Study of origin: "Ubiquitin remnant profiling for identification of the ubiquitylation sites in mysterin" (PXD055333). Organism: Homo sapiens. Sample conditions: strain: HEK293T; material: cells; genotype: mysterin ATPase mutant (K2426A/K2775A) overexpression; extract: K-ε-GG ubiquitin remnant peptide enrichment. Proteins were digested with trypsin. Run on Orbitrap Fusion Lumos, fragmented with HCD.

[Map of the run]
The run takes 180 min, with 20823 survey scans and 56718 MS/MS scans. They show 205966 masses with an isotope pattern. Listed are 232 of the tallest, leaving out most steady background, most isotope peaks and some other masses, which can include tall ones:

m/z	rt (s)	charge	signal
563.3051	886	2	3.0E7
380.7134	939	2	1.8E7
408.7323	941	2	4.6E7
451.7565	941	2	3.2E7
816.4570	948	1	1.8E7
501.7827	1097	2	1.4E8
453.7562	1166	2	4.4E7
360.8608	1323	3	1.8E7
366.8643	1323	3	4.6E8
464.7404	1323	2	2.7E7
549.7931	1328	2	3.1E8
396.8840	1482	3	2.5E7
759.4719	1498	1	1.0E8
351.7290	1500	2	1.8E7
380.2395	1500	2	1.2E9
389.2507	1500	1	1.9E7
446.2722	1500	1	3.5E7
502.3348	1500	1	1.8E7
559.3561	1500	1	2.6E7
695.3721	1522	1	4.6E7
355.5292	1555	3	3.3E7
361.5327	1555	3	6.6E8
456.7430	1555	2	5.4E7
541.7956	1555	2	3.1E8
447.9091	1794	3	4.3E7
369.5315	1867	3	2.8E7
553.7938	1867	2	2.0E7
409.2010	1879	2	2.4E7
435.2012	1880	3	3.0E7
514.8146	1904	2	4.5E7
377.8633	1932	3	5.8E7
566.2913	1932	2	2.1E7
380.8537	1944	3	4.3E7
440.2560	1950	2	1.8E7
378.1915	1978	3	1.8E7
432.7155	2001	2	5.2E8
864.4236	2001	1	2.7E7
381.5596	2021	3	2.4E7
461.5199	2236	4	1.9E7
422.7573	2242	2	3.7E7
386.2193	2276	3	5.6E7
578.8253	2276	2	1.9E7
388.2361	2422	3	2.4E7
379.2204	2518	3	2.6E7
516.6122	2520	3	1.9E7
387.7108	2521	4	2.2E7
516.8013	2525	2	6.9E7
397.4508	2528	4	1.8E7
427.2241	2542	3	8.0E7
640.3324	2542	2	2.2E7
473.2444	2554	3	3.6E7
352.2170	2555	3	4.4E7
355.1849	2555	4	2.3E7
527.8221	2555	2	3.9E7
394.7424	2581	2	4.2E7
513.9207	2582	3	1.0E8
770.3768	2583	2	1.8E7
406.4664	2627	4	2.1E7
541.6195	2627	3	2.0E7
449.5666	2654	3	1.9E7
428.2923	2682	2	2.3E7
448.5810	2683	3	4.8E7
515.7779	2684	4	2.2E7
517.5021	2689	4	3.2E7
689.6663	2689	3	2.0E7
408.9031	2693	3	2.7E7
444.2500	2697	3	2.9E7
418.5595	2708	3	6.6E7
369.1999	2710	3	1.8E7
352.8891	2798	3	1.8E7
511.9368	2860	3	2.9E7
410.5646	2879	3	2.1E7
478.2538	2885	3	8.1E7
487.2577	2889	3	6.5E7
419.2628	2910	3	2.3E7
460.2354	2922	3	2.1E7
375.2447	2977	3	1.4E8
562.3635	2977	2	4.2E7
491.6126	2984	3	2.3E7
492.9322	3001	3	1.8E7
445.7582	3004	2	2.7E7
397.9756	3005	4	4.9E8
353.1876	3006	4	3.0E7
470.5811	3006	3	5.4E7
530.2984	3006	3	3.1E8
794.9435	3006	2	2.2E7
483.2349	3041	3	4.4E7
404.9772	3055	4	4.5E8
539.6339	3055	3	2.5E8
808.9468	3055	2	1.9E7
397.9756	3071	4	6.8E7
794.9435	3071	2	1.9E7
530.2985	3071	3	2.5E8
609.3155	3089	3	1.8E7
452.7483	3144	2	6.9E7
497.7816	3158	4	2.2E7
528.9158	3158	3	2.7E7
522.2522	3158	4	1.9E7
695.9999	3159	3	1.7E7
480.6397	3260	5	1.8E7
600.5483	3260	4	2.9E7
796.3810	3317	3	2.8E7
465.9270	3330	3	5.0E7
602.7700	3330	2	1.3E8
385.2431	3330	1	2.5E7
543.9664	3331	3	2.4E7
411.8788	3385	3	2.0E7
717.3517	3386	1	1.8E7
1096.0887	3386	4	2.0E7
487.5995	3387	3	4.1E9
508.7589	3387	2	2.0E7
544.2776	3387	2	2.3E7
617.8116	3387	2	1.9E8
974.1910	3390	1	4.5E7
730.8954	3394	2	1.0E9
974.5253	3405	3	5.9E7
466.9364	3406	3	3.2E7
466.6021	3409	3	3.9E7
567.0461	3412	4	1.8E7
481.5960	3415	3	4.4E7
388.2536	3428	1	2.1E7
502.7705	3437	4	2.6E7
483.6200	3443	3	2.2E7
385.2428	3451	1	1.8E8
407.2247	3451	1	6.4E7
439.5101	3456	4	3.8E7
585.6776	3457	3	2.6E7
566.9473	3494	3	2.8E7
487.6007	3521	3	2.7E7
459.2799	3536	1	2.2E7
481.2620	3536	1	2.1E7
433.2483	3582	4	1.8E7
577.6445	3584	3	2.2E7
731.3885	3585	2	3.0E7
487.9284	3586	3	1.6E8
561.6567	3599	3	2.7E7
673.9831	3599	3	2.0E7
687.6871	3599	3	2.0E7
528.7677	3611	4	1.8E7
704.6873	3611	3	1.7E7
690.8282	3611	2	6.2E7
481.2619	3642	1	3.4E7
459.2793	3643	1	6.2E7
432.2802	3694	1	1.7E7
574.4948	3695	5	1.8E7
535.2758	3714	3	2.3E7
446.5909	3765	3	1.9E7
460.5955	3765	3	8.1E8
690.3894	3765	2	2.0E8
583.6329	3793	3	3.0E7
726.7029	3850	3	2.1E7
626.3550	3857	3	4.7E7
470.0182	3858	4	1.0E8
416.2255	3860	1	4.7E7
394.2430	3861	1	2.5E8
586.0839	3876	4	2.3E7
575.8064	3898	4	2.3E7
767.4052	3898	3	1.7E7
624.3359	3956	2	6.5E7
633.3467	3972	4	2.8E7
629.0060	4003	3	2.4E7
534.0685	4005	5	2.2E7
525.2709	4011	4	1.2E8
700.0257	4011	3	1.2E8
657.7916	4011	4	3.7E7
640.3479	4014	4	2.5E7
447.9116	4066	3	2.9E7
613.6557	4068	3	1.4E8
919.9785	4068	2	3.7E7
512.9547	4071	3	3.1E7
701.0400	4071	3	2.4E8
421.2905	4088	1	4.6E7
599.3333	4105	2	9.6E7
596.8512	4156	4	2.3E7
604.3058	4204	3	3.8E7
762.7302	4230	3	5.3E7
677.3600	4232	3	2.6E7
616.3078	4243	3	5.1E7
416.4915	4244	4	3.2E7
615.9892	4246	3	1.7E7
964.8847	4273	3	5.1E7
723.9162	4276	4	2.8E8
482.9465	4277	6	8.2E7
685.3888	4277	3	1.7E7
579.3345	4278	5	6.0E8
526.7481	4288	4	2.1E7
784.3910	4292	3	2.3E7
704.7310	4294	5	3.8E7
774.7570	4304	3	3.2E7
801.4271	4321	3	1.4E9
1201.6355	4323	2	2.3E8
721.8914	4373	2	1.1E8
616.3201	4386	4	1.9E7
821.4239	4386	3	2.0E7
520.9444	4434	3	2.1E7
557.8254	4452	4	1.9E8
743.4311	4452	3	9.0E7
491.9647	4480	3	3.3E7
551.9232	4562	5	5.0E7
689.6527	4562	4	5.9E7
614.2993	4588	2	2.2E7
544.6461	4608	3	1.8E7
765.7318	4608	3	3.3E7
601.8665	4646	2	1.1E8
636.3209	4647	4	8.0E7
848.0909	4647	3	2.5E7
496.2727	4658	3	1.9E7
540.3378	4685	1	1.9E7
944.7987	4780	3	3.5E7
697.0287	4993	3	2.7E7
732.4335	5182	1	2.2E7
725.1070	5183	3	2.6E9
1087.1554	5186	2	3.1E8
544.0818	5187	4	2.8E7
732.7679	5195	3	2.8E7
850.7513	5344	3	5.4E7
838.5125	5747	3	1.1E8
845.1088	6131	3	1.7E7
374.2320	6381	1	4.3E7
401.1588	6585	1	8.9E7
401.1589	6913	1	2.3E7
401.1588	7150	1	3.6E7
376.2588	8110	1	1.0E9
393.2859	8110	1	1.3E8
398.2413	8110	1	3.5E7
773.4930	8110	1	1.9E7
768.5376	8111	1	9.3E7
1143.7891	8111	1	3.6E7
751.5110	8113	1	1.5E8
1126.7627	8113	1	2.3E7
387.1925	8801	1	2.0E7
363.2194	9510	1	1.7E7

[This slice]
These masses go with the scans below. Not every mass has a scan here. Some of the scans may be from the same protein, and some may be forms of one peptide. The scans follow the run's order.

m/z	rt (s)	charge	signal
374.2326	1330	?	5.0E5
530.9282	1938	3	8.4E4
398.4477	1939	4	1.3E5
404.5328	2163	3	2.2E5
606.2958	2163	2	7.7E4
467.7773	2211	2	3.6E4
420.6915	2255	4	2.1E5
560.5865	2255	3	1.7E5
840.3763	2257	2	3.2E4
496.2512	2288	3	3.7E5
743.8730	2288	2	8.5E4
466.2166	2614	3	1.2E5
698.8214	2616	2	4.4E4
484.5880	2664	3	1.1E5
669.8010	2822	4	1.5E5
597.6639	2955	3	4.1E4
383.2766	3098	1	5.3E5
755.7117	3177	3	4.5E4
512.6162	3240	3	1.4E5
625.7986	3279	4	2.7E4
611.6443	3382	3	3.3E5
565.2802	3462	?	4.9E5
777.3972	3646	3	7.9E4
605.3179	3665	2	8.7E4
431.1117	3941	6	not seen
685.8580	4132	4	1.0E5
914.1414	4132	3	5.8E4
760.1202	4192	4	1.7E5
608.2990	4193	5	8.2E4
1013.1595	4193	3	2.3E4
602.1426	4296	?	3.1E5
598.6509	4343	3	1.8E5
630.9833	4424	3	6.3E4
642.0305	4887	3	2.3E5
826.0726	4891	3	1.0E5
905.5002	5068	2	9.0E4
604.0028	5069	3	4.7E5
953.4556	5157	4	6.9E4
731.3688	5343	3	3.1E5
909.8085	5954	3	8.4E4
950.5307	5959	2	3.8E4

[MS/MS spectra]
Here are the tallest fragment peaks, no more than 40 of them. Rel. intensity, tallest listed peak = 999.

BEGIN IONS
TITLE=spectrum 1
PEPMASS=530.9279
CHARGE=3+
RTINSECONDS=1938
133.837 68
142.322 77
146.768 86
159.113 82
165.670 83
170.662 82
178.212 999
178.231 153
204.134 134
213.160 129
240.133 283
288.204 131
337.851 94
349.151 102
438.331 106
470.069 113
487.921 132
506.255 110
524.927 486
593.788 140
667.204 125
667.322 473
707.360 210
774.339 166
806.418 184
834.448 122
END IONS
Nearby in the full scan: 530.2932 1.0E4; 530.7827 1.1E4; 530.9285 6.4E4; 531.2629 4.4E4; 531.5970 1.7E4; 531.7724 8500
Proposed sequence: EKFQDHVK[GG]TC[Carbamidomethyl]GK, 65% / EKFQDHVKTC[Carbamidomethyl]GK[GG], 25%
Too few site-determining ions to place the modification firmly.
Ions assigned, taking the likeliest candidate: y2 = 204.134; y5 = 707.360; y6 = 806.418; y9(2+) = 593.788; y10(2+) = 667.322; b2-H2O = 240.133; parent-H2O(3+) = 524.927

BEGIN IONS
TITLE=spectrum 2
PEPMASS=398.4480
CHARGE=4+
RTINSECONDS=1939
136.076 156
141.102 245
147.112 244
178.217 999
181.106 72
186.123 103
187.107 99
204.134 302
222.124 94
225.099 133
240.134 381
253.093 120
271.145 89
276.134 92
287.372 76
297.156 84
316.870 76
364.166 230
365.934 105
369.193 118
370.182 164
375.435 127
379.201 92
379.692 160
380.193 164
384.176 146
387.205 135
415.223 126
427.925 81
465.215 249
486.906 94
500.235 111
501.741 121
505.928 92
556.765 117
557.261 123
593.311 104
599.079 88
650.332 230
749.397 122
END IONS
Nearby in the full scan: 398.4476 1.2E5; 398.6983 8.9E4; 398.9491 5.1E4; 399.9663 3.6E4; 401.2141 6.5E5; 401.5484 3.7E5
Proposed sequence: EK[GG]FQDHVKTC[Carbamidomethyl]GK, 85% / EKFQDHVK[GG]TC[Carbamidomethyl]GK, 10%
Too few site-determining ions to place the modification firmly.
Ions assigned, taking the likeliest candidate: y1 = 147.112; y2 = 204.134; y3 = 364.166; y4 = 465.215; y5 = 593.311; y5(2+) = 297.156; y7(2+) = 415.223; y2-H2O = 186.123; y2-NH3 = 187.107

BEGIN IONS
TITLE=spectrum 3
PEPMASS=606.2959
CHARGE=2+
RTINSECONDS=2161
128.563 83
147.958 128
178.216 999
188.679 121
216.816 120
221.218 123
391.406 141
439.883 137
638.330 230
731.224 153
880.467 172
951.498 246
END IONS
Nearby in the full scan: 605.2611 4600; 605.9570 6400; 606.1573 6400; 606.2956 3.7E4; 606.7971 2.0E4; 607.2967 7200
Proposed sequence: MEAK[GG]NSYVR, 90%
Ions assigned: y5 = 638.330; y6 = 880.467; y7 = 951.498

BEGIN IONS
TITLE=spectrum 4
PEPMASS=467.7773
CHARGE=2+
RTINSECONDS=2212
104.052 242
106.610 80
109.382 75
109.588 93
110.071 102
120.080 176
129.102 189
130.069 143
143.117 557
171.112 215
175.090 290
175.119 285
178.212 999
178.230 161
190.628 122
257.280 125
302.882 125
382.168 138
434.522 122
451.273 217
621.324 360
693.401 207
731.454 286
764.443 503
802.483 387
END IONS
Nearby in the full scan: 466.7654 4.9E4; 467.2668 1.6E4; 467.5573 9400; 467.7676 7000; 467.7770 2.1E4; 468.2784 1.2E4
Proposed sequence: AVAK[GG]YLR, 80%
Ions assigned: y1 = 175.119; y3 = 451.273; y4 = 693.401; y5 = 764.443; b2 = 171.112; a2 = 143.117

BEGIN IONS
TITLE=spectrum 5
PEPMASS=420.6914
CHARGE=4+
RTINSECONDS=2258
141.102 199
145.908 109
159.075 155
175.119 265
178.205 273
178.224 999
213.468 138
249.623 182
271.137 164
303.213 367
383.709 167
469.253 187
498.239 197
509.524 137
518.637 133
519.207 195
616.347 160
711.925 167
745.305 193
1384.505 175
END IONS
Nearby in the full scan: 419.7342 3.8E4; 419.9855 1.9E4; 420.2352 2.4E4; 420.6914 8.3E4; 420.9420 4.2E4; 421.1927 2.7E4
Proposed sequence: GTLK[GG]EYESC[Carbamidomethyl]HEGR, 90%
Ions assigned: y1 = 175.119; y4 = 498.239; y4(2+) = 249.623; y6 = 745.305; y8(2+) = 519.207; b2 = 159.075

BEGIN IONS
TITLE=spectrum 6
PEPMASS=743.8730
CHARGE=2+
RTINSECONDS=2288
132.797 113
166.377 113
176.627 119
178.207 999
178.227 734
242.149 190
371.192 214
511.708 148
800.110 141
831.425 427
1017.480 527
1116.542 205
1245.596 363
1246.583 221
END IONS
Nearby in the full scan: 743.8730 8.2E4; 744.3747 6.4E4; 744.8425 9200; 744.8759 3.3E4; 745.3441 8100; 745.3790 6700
Proposed sequence: IQEVGEPSK[GG]EEK, 85% / IQEVGEPSKEEK[GG], 5%
Too few site-determining ions to place the modification firmly.
Ions assigned, taking the likeliest candidate: y6 = 831.425; y8 = 1017.480; y9 = 1116.542; y10 = 1245.596; b2 = 242.149; b3 = 371.192

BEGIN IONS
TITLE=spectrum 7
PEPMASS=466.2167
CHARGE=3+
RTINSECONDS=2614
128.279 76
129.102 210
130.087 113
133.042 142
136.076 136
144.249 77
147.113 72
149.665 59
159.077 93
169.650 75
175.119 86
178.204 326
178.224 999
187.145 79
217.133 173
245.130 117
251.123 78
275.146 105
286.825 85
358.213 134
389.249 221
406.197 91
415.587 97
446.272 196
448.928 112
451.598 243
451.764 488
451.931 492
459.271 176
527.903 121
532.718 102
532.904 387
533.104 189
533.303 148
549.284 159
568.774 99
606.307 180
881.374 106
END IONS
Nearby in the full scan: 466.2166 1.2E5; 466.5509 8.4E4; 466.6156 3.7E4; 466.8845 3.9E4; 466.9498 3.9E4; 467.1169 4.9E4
Proposed sequence: FPLTC[Carbamidomethyl]DGC[Carbamidomethyl]GK[GG]K, 98%
Ions assigned: y1 = 147.113; y2 = 389.249; y3 = 446.272; y4 = 606.307; b2 = 245.130; b3 = 358.213; y1-H2O = 129.102; y1-NH3 = 130.087; a2 = 217.133; imm(C(cam)) = 133.042

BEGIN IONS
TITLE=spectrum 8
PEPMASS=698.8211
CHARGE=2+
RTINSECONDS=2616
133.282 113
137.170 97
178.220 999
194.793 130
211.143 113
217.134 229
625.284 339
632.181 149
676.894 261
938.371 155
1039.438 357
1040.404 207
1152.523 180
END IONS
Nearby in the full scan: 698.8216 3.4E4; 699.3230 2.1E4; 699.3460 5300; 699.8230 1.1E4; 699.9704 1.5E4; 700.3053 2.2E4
Proposed sequence: FPLTC[Carbamidomethyl]DGC[Carbamidomethyl]GK[GG]K, 65% / FPLTC[Carbamidomethyl]DGC[Carbamidomethyl]GKK[GG], 20%
Too few site-determining ions to place the modification firmly.
Ions assigned, taking the likeliest candidate: y7 = 938.371; y8 = 1039.438; y9 = 1152.523; y10(2+) = 625.284; a2 = 217.134

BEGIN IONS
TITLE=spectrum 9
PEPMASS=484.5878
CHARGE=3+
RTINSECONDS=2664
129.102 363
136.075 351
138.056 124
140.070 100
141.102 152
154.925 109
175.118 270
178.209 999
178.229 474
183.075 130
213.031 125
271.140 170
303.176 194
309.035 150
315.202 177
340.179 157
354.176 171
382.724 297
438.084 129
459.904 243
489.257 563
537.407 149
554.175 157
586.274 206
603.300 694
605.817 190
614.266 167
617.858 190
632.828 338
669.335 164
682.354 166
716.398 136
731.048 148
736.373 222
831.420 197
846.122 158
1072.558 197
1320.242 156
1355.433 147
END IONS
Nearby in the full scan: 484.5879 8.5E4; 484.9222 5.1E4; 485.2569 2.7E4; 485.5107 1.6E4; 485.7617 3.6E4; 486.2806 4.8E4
Proposed sequence: K[GG]HIQDLNWQR, 99%
Ions assigned: y1 = 175.118; y2 = 303.176; y3 = 489.257; y4 = 603.300; y6 = 831.420; y8 = 1072.558; b5 = 736.373; y4-NH3 = 586.274

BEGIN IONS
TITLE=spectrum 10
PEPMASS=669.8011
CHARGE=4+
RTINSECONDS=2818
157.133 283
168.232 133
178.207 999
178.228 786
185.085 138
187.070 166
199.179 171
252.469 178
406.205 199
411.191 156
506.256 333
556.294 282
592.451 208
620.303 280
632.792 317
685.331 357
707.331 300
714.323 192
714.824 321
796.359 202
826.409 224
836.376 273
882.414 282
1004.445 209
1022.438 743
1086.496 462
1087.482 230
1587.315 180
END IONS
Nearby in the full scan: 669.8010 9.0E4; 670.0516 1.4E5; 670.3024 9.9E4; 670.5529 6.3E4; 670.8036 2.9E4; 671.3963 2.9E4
Proposed sequence: AIAHYEQSADYYK[GG]GEESNSSANK, 90%
Ions assigned: y5 = 506.256; y6 = 620.303; y7 = 707.331; y8 = 836.376; y10 = 1022.438; y11(2+) = 632.792; y12(2+) = 714.323; b5 = 556.294; b6 = 685.331; b10 = 1086.496; b7-NH3 = 796.359; b8-H2O = 882.414; a2 = 157.133; internal-AD = 187.070; y12(2+)+i = 714.824

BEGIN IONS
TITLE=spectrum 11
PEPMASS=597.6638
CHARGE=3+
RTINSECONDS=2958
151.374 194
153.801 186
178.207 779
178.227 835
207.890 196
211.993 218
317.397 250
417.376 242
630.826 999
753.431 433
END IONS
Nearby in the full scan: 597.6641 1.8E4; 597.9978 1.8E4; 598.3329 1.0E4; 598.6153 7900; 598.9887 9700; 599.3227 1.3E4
Proposed sequence: GVEPSPSPIKPGDIK[GG]R, 35% / GVEPSPSPIK[GG]PGDIKR, 20%
Too few site-determining ions to place the modification firmly.
Ions assigned, taking the likeliest candidate: y13(2+) = 753.431

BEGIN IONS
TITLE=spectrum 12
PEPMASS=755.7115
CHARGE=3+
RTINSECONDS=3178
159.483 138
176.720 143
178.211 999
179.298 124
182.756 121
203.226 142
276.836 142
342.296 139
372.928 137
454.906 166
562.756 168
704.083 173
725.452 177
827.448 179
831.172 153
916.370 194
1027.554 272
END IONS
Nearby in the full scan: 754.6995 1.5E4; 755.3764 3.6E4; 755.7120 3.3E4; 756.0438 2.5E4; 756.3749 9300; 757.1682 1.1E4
Proposed sequence: YQAQSSTEQTLLSPSEK[GG]PR as its M+1 isotope, 60%
Ions assigned: y6 = 827.448; y8 = 1027.554

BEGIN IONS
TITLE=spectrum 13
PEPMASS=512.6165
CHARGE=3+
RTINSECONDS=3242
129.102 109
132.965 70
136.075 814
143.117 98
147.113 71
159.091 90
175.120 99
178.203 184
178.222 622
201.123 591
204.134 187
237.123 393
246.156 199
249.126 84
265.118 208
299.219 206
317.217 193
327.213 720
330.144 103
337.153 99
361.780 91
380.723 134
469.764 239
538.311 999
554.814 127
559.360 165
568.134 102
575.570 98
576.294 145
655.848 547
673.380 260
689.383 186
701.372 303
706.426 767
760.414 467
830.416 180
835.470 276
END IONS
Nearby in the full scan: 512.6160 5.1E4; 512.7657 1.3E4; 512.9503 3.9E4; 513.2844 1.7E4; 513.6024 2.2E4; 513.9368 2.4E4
Proposed sequence: RGIPNYEFK[GG]LGK, 99%
Ions assigned: y1 = 147.113; y2 = 204.134; y3 = 317.217; y4 = 559.360; y5 = 706.426; y6 = 835.470; b3 = 327.213; b5 = 538.311; b6 = 701.372; b7 = 830.416; y1-H2O = 129.102; a3 = 299.219; a6 = 673.380; imm(Y) = 136.075

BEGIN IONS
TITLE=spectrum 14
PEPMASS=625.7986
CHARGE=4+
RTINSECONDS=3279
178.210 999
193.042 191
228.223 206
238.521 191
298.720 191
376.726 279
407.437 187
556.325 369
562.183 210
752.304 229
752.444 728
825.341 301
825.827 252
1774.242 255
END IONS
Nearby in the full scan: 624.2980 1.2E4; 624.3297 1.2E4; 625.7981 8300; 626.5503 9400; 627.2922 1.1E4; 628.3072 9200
Proposed sequence: FQEM[Oxidation]K[GG]MQEHSDQVPVGNIPR, 35% / FQEMK[GG]M[Oxidation]QEHSDQVPVGNIPR, 25%
Too few site-determining ions to place the modification firmly.
Ions assigned, taking the likeliest candidate: y5 = 556.325; y7 = 752.444; y7(2+) = 376.726; b12(2+) = 825.341; b11-H2O(2+) = 752.304

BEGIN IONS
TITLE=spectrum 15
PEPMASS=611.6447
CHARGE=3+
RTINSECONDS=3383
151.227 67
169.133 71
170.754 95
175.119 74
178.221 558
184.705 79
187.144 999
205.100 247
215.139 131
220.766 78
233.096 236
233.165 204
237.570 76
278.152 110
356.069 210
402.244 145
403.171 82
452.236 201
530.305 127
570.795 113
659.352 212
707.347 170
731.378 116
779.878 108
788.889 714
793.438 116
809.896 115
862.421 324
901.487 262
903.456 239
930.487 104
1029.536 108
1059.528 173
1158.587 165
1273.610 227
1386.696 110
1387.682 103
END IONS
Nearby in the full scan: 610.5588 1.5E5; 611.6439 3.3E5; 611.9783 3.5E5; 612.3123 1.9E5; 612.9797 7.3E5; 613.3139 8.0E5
Proposed sequence: TITMLDEQK[GG]EQLNR, 99%
Ions assigned: y1 = 175.119; y3 = 402.244; y4 = 530.305; y5 = 659.352; y6 = 901.487; y7 = 1029.536; y8 = 1158.587; y9 = 1273.610; y10 = 1386.696; y12(2+) = 809.896; b2 = 215.139; y8-H2O(2+) = 570.795; a2 = 187.144; internal-TM-CO = 205.100; internal-TM = 233.096

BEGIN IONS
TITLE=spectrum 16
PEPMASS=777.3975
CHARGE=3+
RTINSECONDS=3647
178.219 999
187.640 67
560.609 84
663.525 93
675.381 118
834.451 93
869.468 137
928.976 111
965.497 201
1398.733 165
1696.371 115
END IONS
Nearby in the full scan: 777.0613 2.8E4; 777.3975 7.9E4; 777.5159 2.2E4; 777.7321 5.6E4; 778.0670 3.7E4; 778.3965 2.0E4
Proposed sequence: LTSTATK[GG]DPEGFVGHPVNAFK, 60%
Ions assigned: y6 = 675.381; y8 = 869.468; y13 = 1398.733; y16(2+) = 928.976

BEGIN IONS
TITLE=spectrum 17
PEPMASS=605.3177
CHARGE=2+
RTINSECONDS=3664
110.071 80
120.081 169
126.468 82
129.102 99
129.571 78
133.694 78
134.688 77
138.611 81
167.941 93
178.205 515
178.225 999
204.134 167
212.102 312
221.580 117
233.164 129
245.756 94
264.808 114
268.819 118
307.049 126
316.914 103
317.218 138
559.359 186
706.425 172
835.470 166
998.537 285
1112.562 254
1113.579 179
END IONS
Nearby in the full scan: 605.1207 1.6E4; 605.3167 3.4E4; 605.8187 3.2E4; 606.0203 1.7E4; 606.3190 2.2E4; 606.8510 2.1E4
Relative to scan 13, the neutral mass is about 326.21 Da lighter. Recurring here: that scan's y2, y3, y4, y5 and y6. Shifted by that mass: that scan's b5 to 212.102 (b2 here).
Proposed sequence: PNYEFK[GG]LGK, 99%
Ions assigned: y2 = 204.134; y3 = 317.218; y4 = 559.359; y5 = 706.425; y6 = 835.470; y7 = 998.537; y8 = 1112.562; b2 = 212.102; y1-H2O = 129.102; imm(F) = 120.081

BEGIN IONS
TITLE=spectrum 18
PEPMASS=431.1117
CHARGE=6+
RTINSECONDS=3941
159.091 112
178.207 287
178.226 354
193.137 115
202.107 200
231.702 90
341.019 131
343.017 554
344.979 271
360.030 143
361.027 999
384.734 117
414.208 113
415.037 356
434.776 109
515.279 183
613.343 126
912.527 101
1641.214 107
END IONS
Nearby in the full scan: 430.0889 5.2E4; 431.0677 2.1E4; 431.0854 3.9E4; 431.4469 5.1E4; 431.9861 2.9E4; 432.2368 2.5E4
Proposed sequence: none found

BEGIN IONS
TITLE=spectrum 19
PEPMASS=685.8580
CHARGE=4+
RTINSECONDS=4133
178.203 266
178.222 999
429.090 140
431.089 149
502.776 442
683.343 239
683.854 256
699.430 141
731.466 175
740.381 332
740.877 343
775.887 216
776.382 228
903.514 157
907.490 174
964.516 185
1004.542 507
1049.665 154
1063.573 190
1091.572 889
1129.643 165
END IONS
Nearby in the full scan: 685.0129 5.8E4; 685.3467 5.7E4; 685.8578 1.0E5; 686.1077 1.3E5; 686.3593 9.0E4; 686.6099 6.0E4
Proposed sequence: IDSK[GG]LGHVVMGNNAVSPYQQVIEK, 90%
Ions assigned: y7 = 907.490; y8 = 1004.542; y8(2+) = 502.776; y9 = 1091.572; b8 = 964.516; b9 = 1063.573; b12(2+) = 683.343; b13(2+) = 740.381; b14(2+) = 775.887; b13(2+)+i = 740.877; b14(2+)+i = 776.382

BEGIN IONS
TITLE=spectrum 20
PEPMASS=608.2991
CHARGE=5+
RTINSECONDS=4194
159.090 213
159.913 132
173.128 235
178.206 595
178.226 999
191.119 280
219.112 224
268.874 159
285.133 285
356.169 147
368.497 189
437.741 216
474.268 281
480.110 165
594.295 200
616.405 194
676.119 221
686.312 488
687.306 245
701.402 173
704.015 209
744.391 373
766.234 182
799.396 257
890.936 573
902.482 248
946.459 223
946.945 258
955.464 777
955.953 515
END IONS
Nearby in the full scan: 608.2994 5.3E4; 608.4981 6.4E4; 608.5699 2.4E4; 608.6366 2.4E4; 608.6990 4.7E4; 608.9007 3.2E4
Proposed sequence: FHAIGC[Carbamidomethyl]LETVEGEK[GG]QQEHEVQWLR, 90%
Ions assigned: y5 = 701.402; y13(2+) = 890.936; y13(3+) = 594.295; y14(2+) = 955.464; y16(3+) = 704.015; b2 = 285.133; b3 = 356.169; b6 = 686.312; b7 = 799.396; y14-H2O(2+) = 946.459; y14-NH3(2+) = 946.945; imm(W) = 159.090

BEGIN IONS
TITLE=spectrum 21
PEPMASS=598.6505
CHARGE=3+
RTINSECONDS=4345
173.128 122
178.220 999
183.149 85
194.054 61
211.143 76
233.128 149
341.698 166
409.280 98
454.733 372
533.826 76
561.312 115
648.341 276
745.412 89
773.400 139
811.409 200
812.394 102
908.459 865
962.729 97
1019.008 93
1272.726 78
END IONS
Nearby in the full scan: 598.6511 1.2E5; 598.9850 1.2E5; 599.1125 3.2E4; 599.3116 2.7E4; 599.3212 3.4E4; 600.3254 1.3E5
Proposed sequence: PLVVFC[Carbamidomethyl]GLPYSGK[GG]SR, 99%
Ions assigned: y4 = 561.312; y5 = 648.341; y6 = 811.409; y7 = 908.459; y7(2+) = 454.733; b2 = 211.143; b4 = 409.280; b7 = 773.400; a2 = 183.149; a7 = 745.412

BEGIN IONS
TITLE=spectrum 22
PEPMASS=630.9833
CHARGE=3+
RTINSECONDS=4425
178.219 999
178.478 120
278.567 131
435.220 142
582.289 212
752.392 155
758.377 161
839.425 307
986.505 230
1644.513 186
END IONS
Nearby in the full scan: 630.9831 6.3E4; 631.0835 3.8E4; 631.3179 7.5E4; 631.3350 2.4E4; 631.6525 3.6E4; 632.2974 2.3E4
Proposed sequence: VK[GG]NSQSFFSGLFGGSSK, 90%
Ions assigned: y5 = 435.220; y6 = 582.289; y8 = 752.392; y9 = 839.425; y10 = 986.505; b6 = 758.377

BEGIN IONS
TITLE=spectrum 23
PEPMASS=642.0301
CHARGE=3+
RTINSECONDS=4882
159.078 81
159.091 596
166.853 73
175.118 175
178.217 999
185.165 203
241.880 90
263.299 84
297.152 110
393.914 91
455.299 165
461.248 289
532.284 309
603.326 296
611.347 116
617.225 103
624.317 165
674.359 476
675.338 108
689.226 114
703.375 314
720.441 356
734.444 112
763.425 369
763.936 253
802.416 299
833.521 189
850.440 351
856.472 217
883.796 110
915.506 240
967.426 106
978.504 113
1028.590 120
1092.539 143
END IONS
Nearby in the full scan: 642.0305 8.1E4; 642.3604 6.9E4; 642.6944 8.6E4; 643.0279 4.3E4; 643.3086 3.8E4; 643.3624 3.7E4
Proposed sequence: LVWPSAK[GG]LLQAAAGASAR, 99%
Ions assigned: y1 = 175.118; y5 = 461.248; y6 = 532.284; y7 = 603.326; y8 = 674.359; y9 = 802.416; y10 = 915.506; y11 = 1028.590; y15(2+) = 763.425; y16(2+) = 856.472; a2 = 185.165; internal-SA = 159.078; imm(W) = 159.091

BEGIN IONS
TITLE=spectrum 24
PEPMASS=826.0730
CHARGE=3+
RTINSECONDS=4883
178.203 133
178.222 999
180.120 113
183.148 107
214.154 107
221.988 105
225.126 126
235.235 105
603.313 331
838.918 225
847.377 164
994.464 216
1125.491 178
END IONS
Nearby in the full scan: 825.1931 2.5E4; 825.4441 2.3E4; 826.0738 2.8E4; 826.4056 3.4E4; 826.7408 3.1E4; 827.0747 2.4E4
Proposed sequence: QLQAETEPIVK[GG]MFEDPETTR, 90%
Ions assigned: y5 = 603.313; y7 = 847.377; y8 = 994.464; y9 = 1125.491; y13(2+) = 838.918; b2-NH3 = 225.126; a2 = 214.154

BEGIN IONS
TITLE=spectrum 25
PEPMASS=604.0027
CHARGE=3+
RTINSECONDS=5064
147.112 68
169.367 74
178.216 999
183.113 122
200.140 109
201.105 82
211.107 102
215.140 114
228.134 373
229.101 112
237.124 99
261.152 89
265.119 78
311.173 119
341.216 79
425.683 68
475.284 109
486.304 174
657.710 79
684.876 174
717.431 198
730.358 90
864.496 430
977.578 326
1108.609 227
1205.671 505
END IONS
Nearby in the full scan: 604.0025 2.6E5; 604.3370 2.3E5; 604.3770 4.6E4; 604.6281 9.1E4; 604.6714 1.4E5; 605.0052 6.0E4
Proposed sequence: LNITYPMLFK[GG]LTNK, 99%
Ions assigned: y1 = 147.112; y2 = 261.152; y4 = 475.284; y5 = 717.431; y6 = 864.496; y7 = 977.578; y8 = 1108.609; y9 = 1205.671; y10(2+) = 684.876; b2 = 228.134; b3 = 341.216; b2-NH3 = 211.107; a2 = 200.140; internal-PM-CO = 201.105; internal-IT = 215.140; internal-PM = 229.101; internal-TY-CO = 237.124; internal-TY = 265.119

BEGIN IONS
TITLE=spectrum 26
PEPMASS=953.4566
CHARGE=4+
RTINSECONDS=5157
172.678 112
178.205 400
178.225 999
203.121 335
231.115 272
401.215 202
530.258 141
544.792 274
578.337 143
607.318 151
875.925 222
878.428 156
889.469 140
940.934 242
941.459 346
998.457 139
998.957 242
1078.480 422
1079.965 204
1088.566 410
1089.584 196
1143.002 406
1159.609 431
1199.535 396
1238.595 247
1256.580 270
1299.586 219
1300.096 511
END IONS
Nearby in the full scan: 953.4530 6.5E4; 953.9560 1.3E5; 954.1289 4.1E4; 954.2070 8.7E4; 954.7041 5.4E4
Proposed sequence: VMETK[GG]PDKAVSIIEC[Carbamidomethyl]DMNVDFDAPLGYKEPER, 50% / VMETKPDK[GG]AVSIIEC[Carbamidomethyl]DMNVDFDAPLGYKEPER, 35%
Too few site-determining ions to place the modification firmly.
Ions assigned, taking the likeliest candidate: y3 = 401.215; y4 = 530.258; y7 = 878.428; y9 = 1088.566; y9(2+) = 544.792; y10 = 1159.609; y16(2+) = 940.934; y17(2+) = 998.457; y18(2+) = 1078.480; y19(2+) = 1143.002; y20(2+) = 1199.535; y22(2+) = 1299.586; b2 = 231.115; b10(2+) = 607.318; a2 = 203.121; y17(2+)+i = 998.957; y22(2+)+i = 1300.096

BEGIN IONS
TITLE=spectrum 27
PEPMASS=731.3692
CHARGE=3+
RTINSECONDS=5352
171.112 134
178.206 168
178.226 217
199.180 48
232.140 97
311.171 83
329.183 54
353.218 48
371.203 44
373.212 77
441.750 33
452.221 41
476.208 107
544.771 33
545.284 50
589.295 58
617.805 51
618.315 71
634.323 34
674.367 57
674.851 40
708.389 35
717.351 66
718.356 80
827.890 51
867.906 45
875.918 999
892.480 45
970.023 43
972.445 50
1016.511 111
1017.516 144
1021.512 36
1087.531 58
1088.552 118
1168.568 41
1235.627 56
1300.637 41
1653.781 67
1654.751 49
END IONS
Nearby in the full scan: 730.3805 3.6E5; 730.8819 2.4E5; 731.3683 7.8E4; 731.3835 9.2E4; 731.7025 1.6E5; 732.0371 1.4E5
Proposed sequence: AVASLPPEQMFELMKQMK[GG], 65% / AVASLPPEQMFELMK[GG]QMK, 25%
Too few site-determining ions to place the modification firmly.
Ions assigned, taking the likeliest candidate: y6 = 892.480; y7 = 1021.512; y8 = 1168.568; y12 = 1653.781; y13(2+) = 875.918; b2 = 171.112; b4 = 329.183; b12 = 1300.637; b4-H2O = 311.171

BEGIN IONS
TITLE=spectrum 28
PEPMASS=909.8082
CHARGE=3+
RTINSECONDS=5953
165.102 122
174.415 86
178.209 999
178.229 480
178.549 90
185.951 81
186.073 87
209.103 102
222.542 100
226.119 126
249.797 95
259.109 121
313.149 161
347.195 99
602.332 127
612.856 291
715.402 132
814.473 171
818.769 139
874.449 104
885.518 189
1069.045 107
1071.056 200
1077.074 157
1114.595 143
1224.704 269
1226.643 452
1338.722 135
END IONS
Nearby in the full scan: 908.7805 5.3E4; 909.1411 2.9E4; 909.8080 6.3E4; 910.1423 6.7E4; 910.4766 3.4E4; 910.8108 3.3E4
Proposed sequence: FQPQSPDFLDITNPK[GG]AVLENALR, 90%
Ions assigned: y5 = 602.332; y6 = 715.402; y7 = 814.473; y8 = 885.518; y10 = 1224.704; y10(2+) = 612.856; y21(2+) = 1226.643; b2-NH3 = 259.109; internal-PQS = 313.149

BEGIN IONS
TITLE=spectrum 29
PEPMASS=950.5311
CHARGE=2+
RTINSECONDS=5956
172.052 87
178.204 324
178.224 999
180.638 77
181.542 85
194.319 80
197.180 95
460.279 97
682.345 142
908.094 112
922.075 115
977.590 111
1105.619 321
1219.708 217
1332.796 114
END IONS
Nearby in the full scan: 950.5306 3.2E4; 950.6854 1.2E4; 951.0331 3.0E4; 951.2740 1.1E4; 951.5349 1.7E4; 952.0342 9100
Proposed sequence: [Gln->pyro-Glu]-QSK[GG]QLLQLYLQALEK, 60%
Ions assigned: y4 = 460.279; y9 = 1105.619; b5 = 682.345

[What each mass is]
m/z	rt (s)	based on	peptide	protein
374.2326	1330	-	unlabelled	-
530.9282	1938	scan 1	EKFQDHVK[GG]TC[Carbamidomethyl]GK (site uncertain)	TRAF2
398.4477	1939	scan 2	EK[GG]FQDHVKTC[Carbamidomethyl]GK (site uncertain)	TRAF2
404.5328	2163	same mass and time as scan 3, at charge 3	MEAK[GG]NSYVR	TRAF2
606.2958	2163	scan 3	MEAK[GG]NSYVR	TRAF2
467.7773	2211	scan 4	AVAK[GG]YLR (uncertain)	SEC62, if the peptide is right
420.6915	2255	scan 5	GTLK[GG]EYESC[Carbamidomethyl]HEGR	TRAF2
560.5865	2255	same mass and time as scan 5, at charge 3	GTLK[GG]EYESC[Carbamidomethyl]HEGR	TRAF2
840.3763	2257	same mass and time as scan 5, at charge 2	GTLK[GG]EYESC[Carbamidomethyl]HEGR	TRAF2
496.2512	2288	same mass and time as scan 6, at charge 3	IQEVGEPSK[GG]EEK (site uncertain)	SEC62
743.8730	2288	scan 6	IQEVGEPSK[GG]EEK (site uncertain)	SEC62
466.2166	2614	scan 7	FPLTC[Carbamidomethyl]DGC[Carbamidomethyl]GK[GG]K	TRAF2
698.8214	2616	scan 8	FPLTC[Carbamidomethyl]DGC[Carbamidomethyl]GK[GG]K (site uncertain)	TRAF2
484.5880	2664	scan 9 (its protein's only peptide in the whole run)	K[GG]HIQDLNWQR	BCAS2 (rests on one peptide)
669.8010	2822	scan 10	AIAHYEQSADYYK[GG]GEESNSSANK	NAPA (or a close relative)
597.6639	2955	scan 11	GVEPSPSPIKPGDIK[GG]R (only a guess)	UFD1, if the peptide is right
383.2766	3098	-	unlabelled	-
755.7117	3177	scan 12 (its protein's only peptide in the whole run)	YQAQSSTEQTLLSPSEK[GG]PR as its M+1 isotope (uncertain)	TRIM41, if the peptide is right (rests on one peptide)
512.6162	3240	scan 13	RGIPNYEFK[GG]LGK	UFD1
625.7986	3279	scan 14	FQEM[Oxidation]K[GG]MQEHSDQVPVGNIPR (only a guess)	MCM7, if the peptide is right
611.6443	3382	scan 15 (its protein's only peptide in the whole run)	TITMLDEQK[GG]EQLNR	SNAP23 (rests on one peptide)
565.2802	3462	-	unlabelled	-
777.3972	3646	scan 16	LTSTATK[GG]DPEGFVGHPVNAFK (uncertain)	P4HA1, if the peptide is right
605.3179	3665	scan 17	PNYEFK[GG]LGK	UFD1
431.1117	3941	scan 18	unlabelled	-
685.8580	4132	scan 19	IDSK[GG]LGHVVMGNNAVSPYQQVIEK	EIF3E
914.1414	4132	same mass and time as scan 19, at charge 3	IDSK[GG]LGHVVMGNNAVSPYQQVIEK	EIF3E
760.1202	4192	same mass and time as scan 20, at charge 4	FHAIGC[Carbamidomethyl]LETVEGEK[GG]QQEHEVQWLR	TRAF2
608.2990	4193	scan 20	FHAIGC[Carbamidomethyl]LETVEGEK[GG]QQEHEVQWLR	TRAF2
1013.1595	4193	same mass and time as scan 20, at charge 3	FHAIGC[Carbamidomethyl]LETVEGEK[GG]QQEHEVQWLR	TRAF2
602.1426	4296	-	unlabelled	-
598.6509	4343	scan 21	PLVVFC[Carbamidomethyl]GLPYSGK[GG]SR	KTI12
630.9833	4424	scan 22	VK[GG]NSQSFFSGLFGGSSK	NAPA
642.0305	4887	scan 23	LVWPSAK[GG]LLQAAAGASAR	MMS19
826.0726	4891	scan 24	QLQAETEPIVK[GG]MFEDPETTR	EIF3E
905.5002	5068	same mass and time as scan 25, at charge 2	LNITYPMLFK[GG]LTNK	UFD1
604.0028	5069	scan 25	LNITYPMLFK[GG]LTNK	UFD1
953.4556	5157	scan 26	VMETK[GG]PDKAVSIIEC[Carbamidomethyl]DMNVDFDAPLGYKEPER (site uncertain)	UFD1
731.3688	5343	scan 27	AVASLPPEQMFELMKQMK[GG] (site uncertain)	CSTF2 (or a close relative)
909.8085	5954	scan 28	FQPQSPDFLDITNPK[GG]AVLENALR	UFD1
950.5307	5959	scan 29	[Gln->pyro-Glu]-QSK[GG]QLLQLYLQALEK (uncertain)	DFFA, if the peptide is right

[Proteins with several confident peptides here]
- Scans 1, 2, 3, 5, 7, 8 and 20: 5 peptides of TNF receptor-associated factor 2 (TRAF2, Q12933). These scans cover residues 116-128, 185-195, 200-211, 218-241 and 478-486 of its 501 residues.
- Scans 10 and 22: 2 peptides of Alpha-soluble NSF attachment protein (NAPA, P54920). These scans cover residues 21-37 and 141-163 of its 295 residues. 1 of the peptides could also come from a close relative.
- Scans 13, 17, 25, 26 and 28: 5 peptides of Ubiquitin recognition factor in ER-associated degradation protein 1 (UFD1, Q92890). These scans cover residues 59-72, 125-147, 171-202 and 256-267 of its 307 residues. Scan 11 may belong here too.
- Scans 19 and 24: 2 peptides of Eukaryotic translation initiation factor 3 subunit E (EIF3E, P60228). These scans cover residues 83-102 and 384-407 of its 445 residues.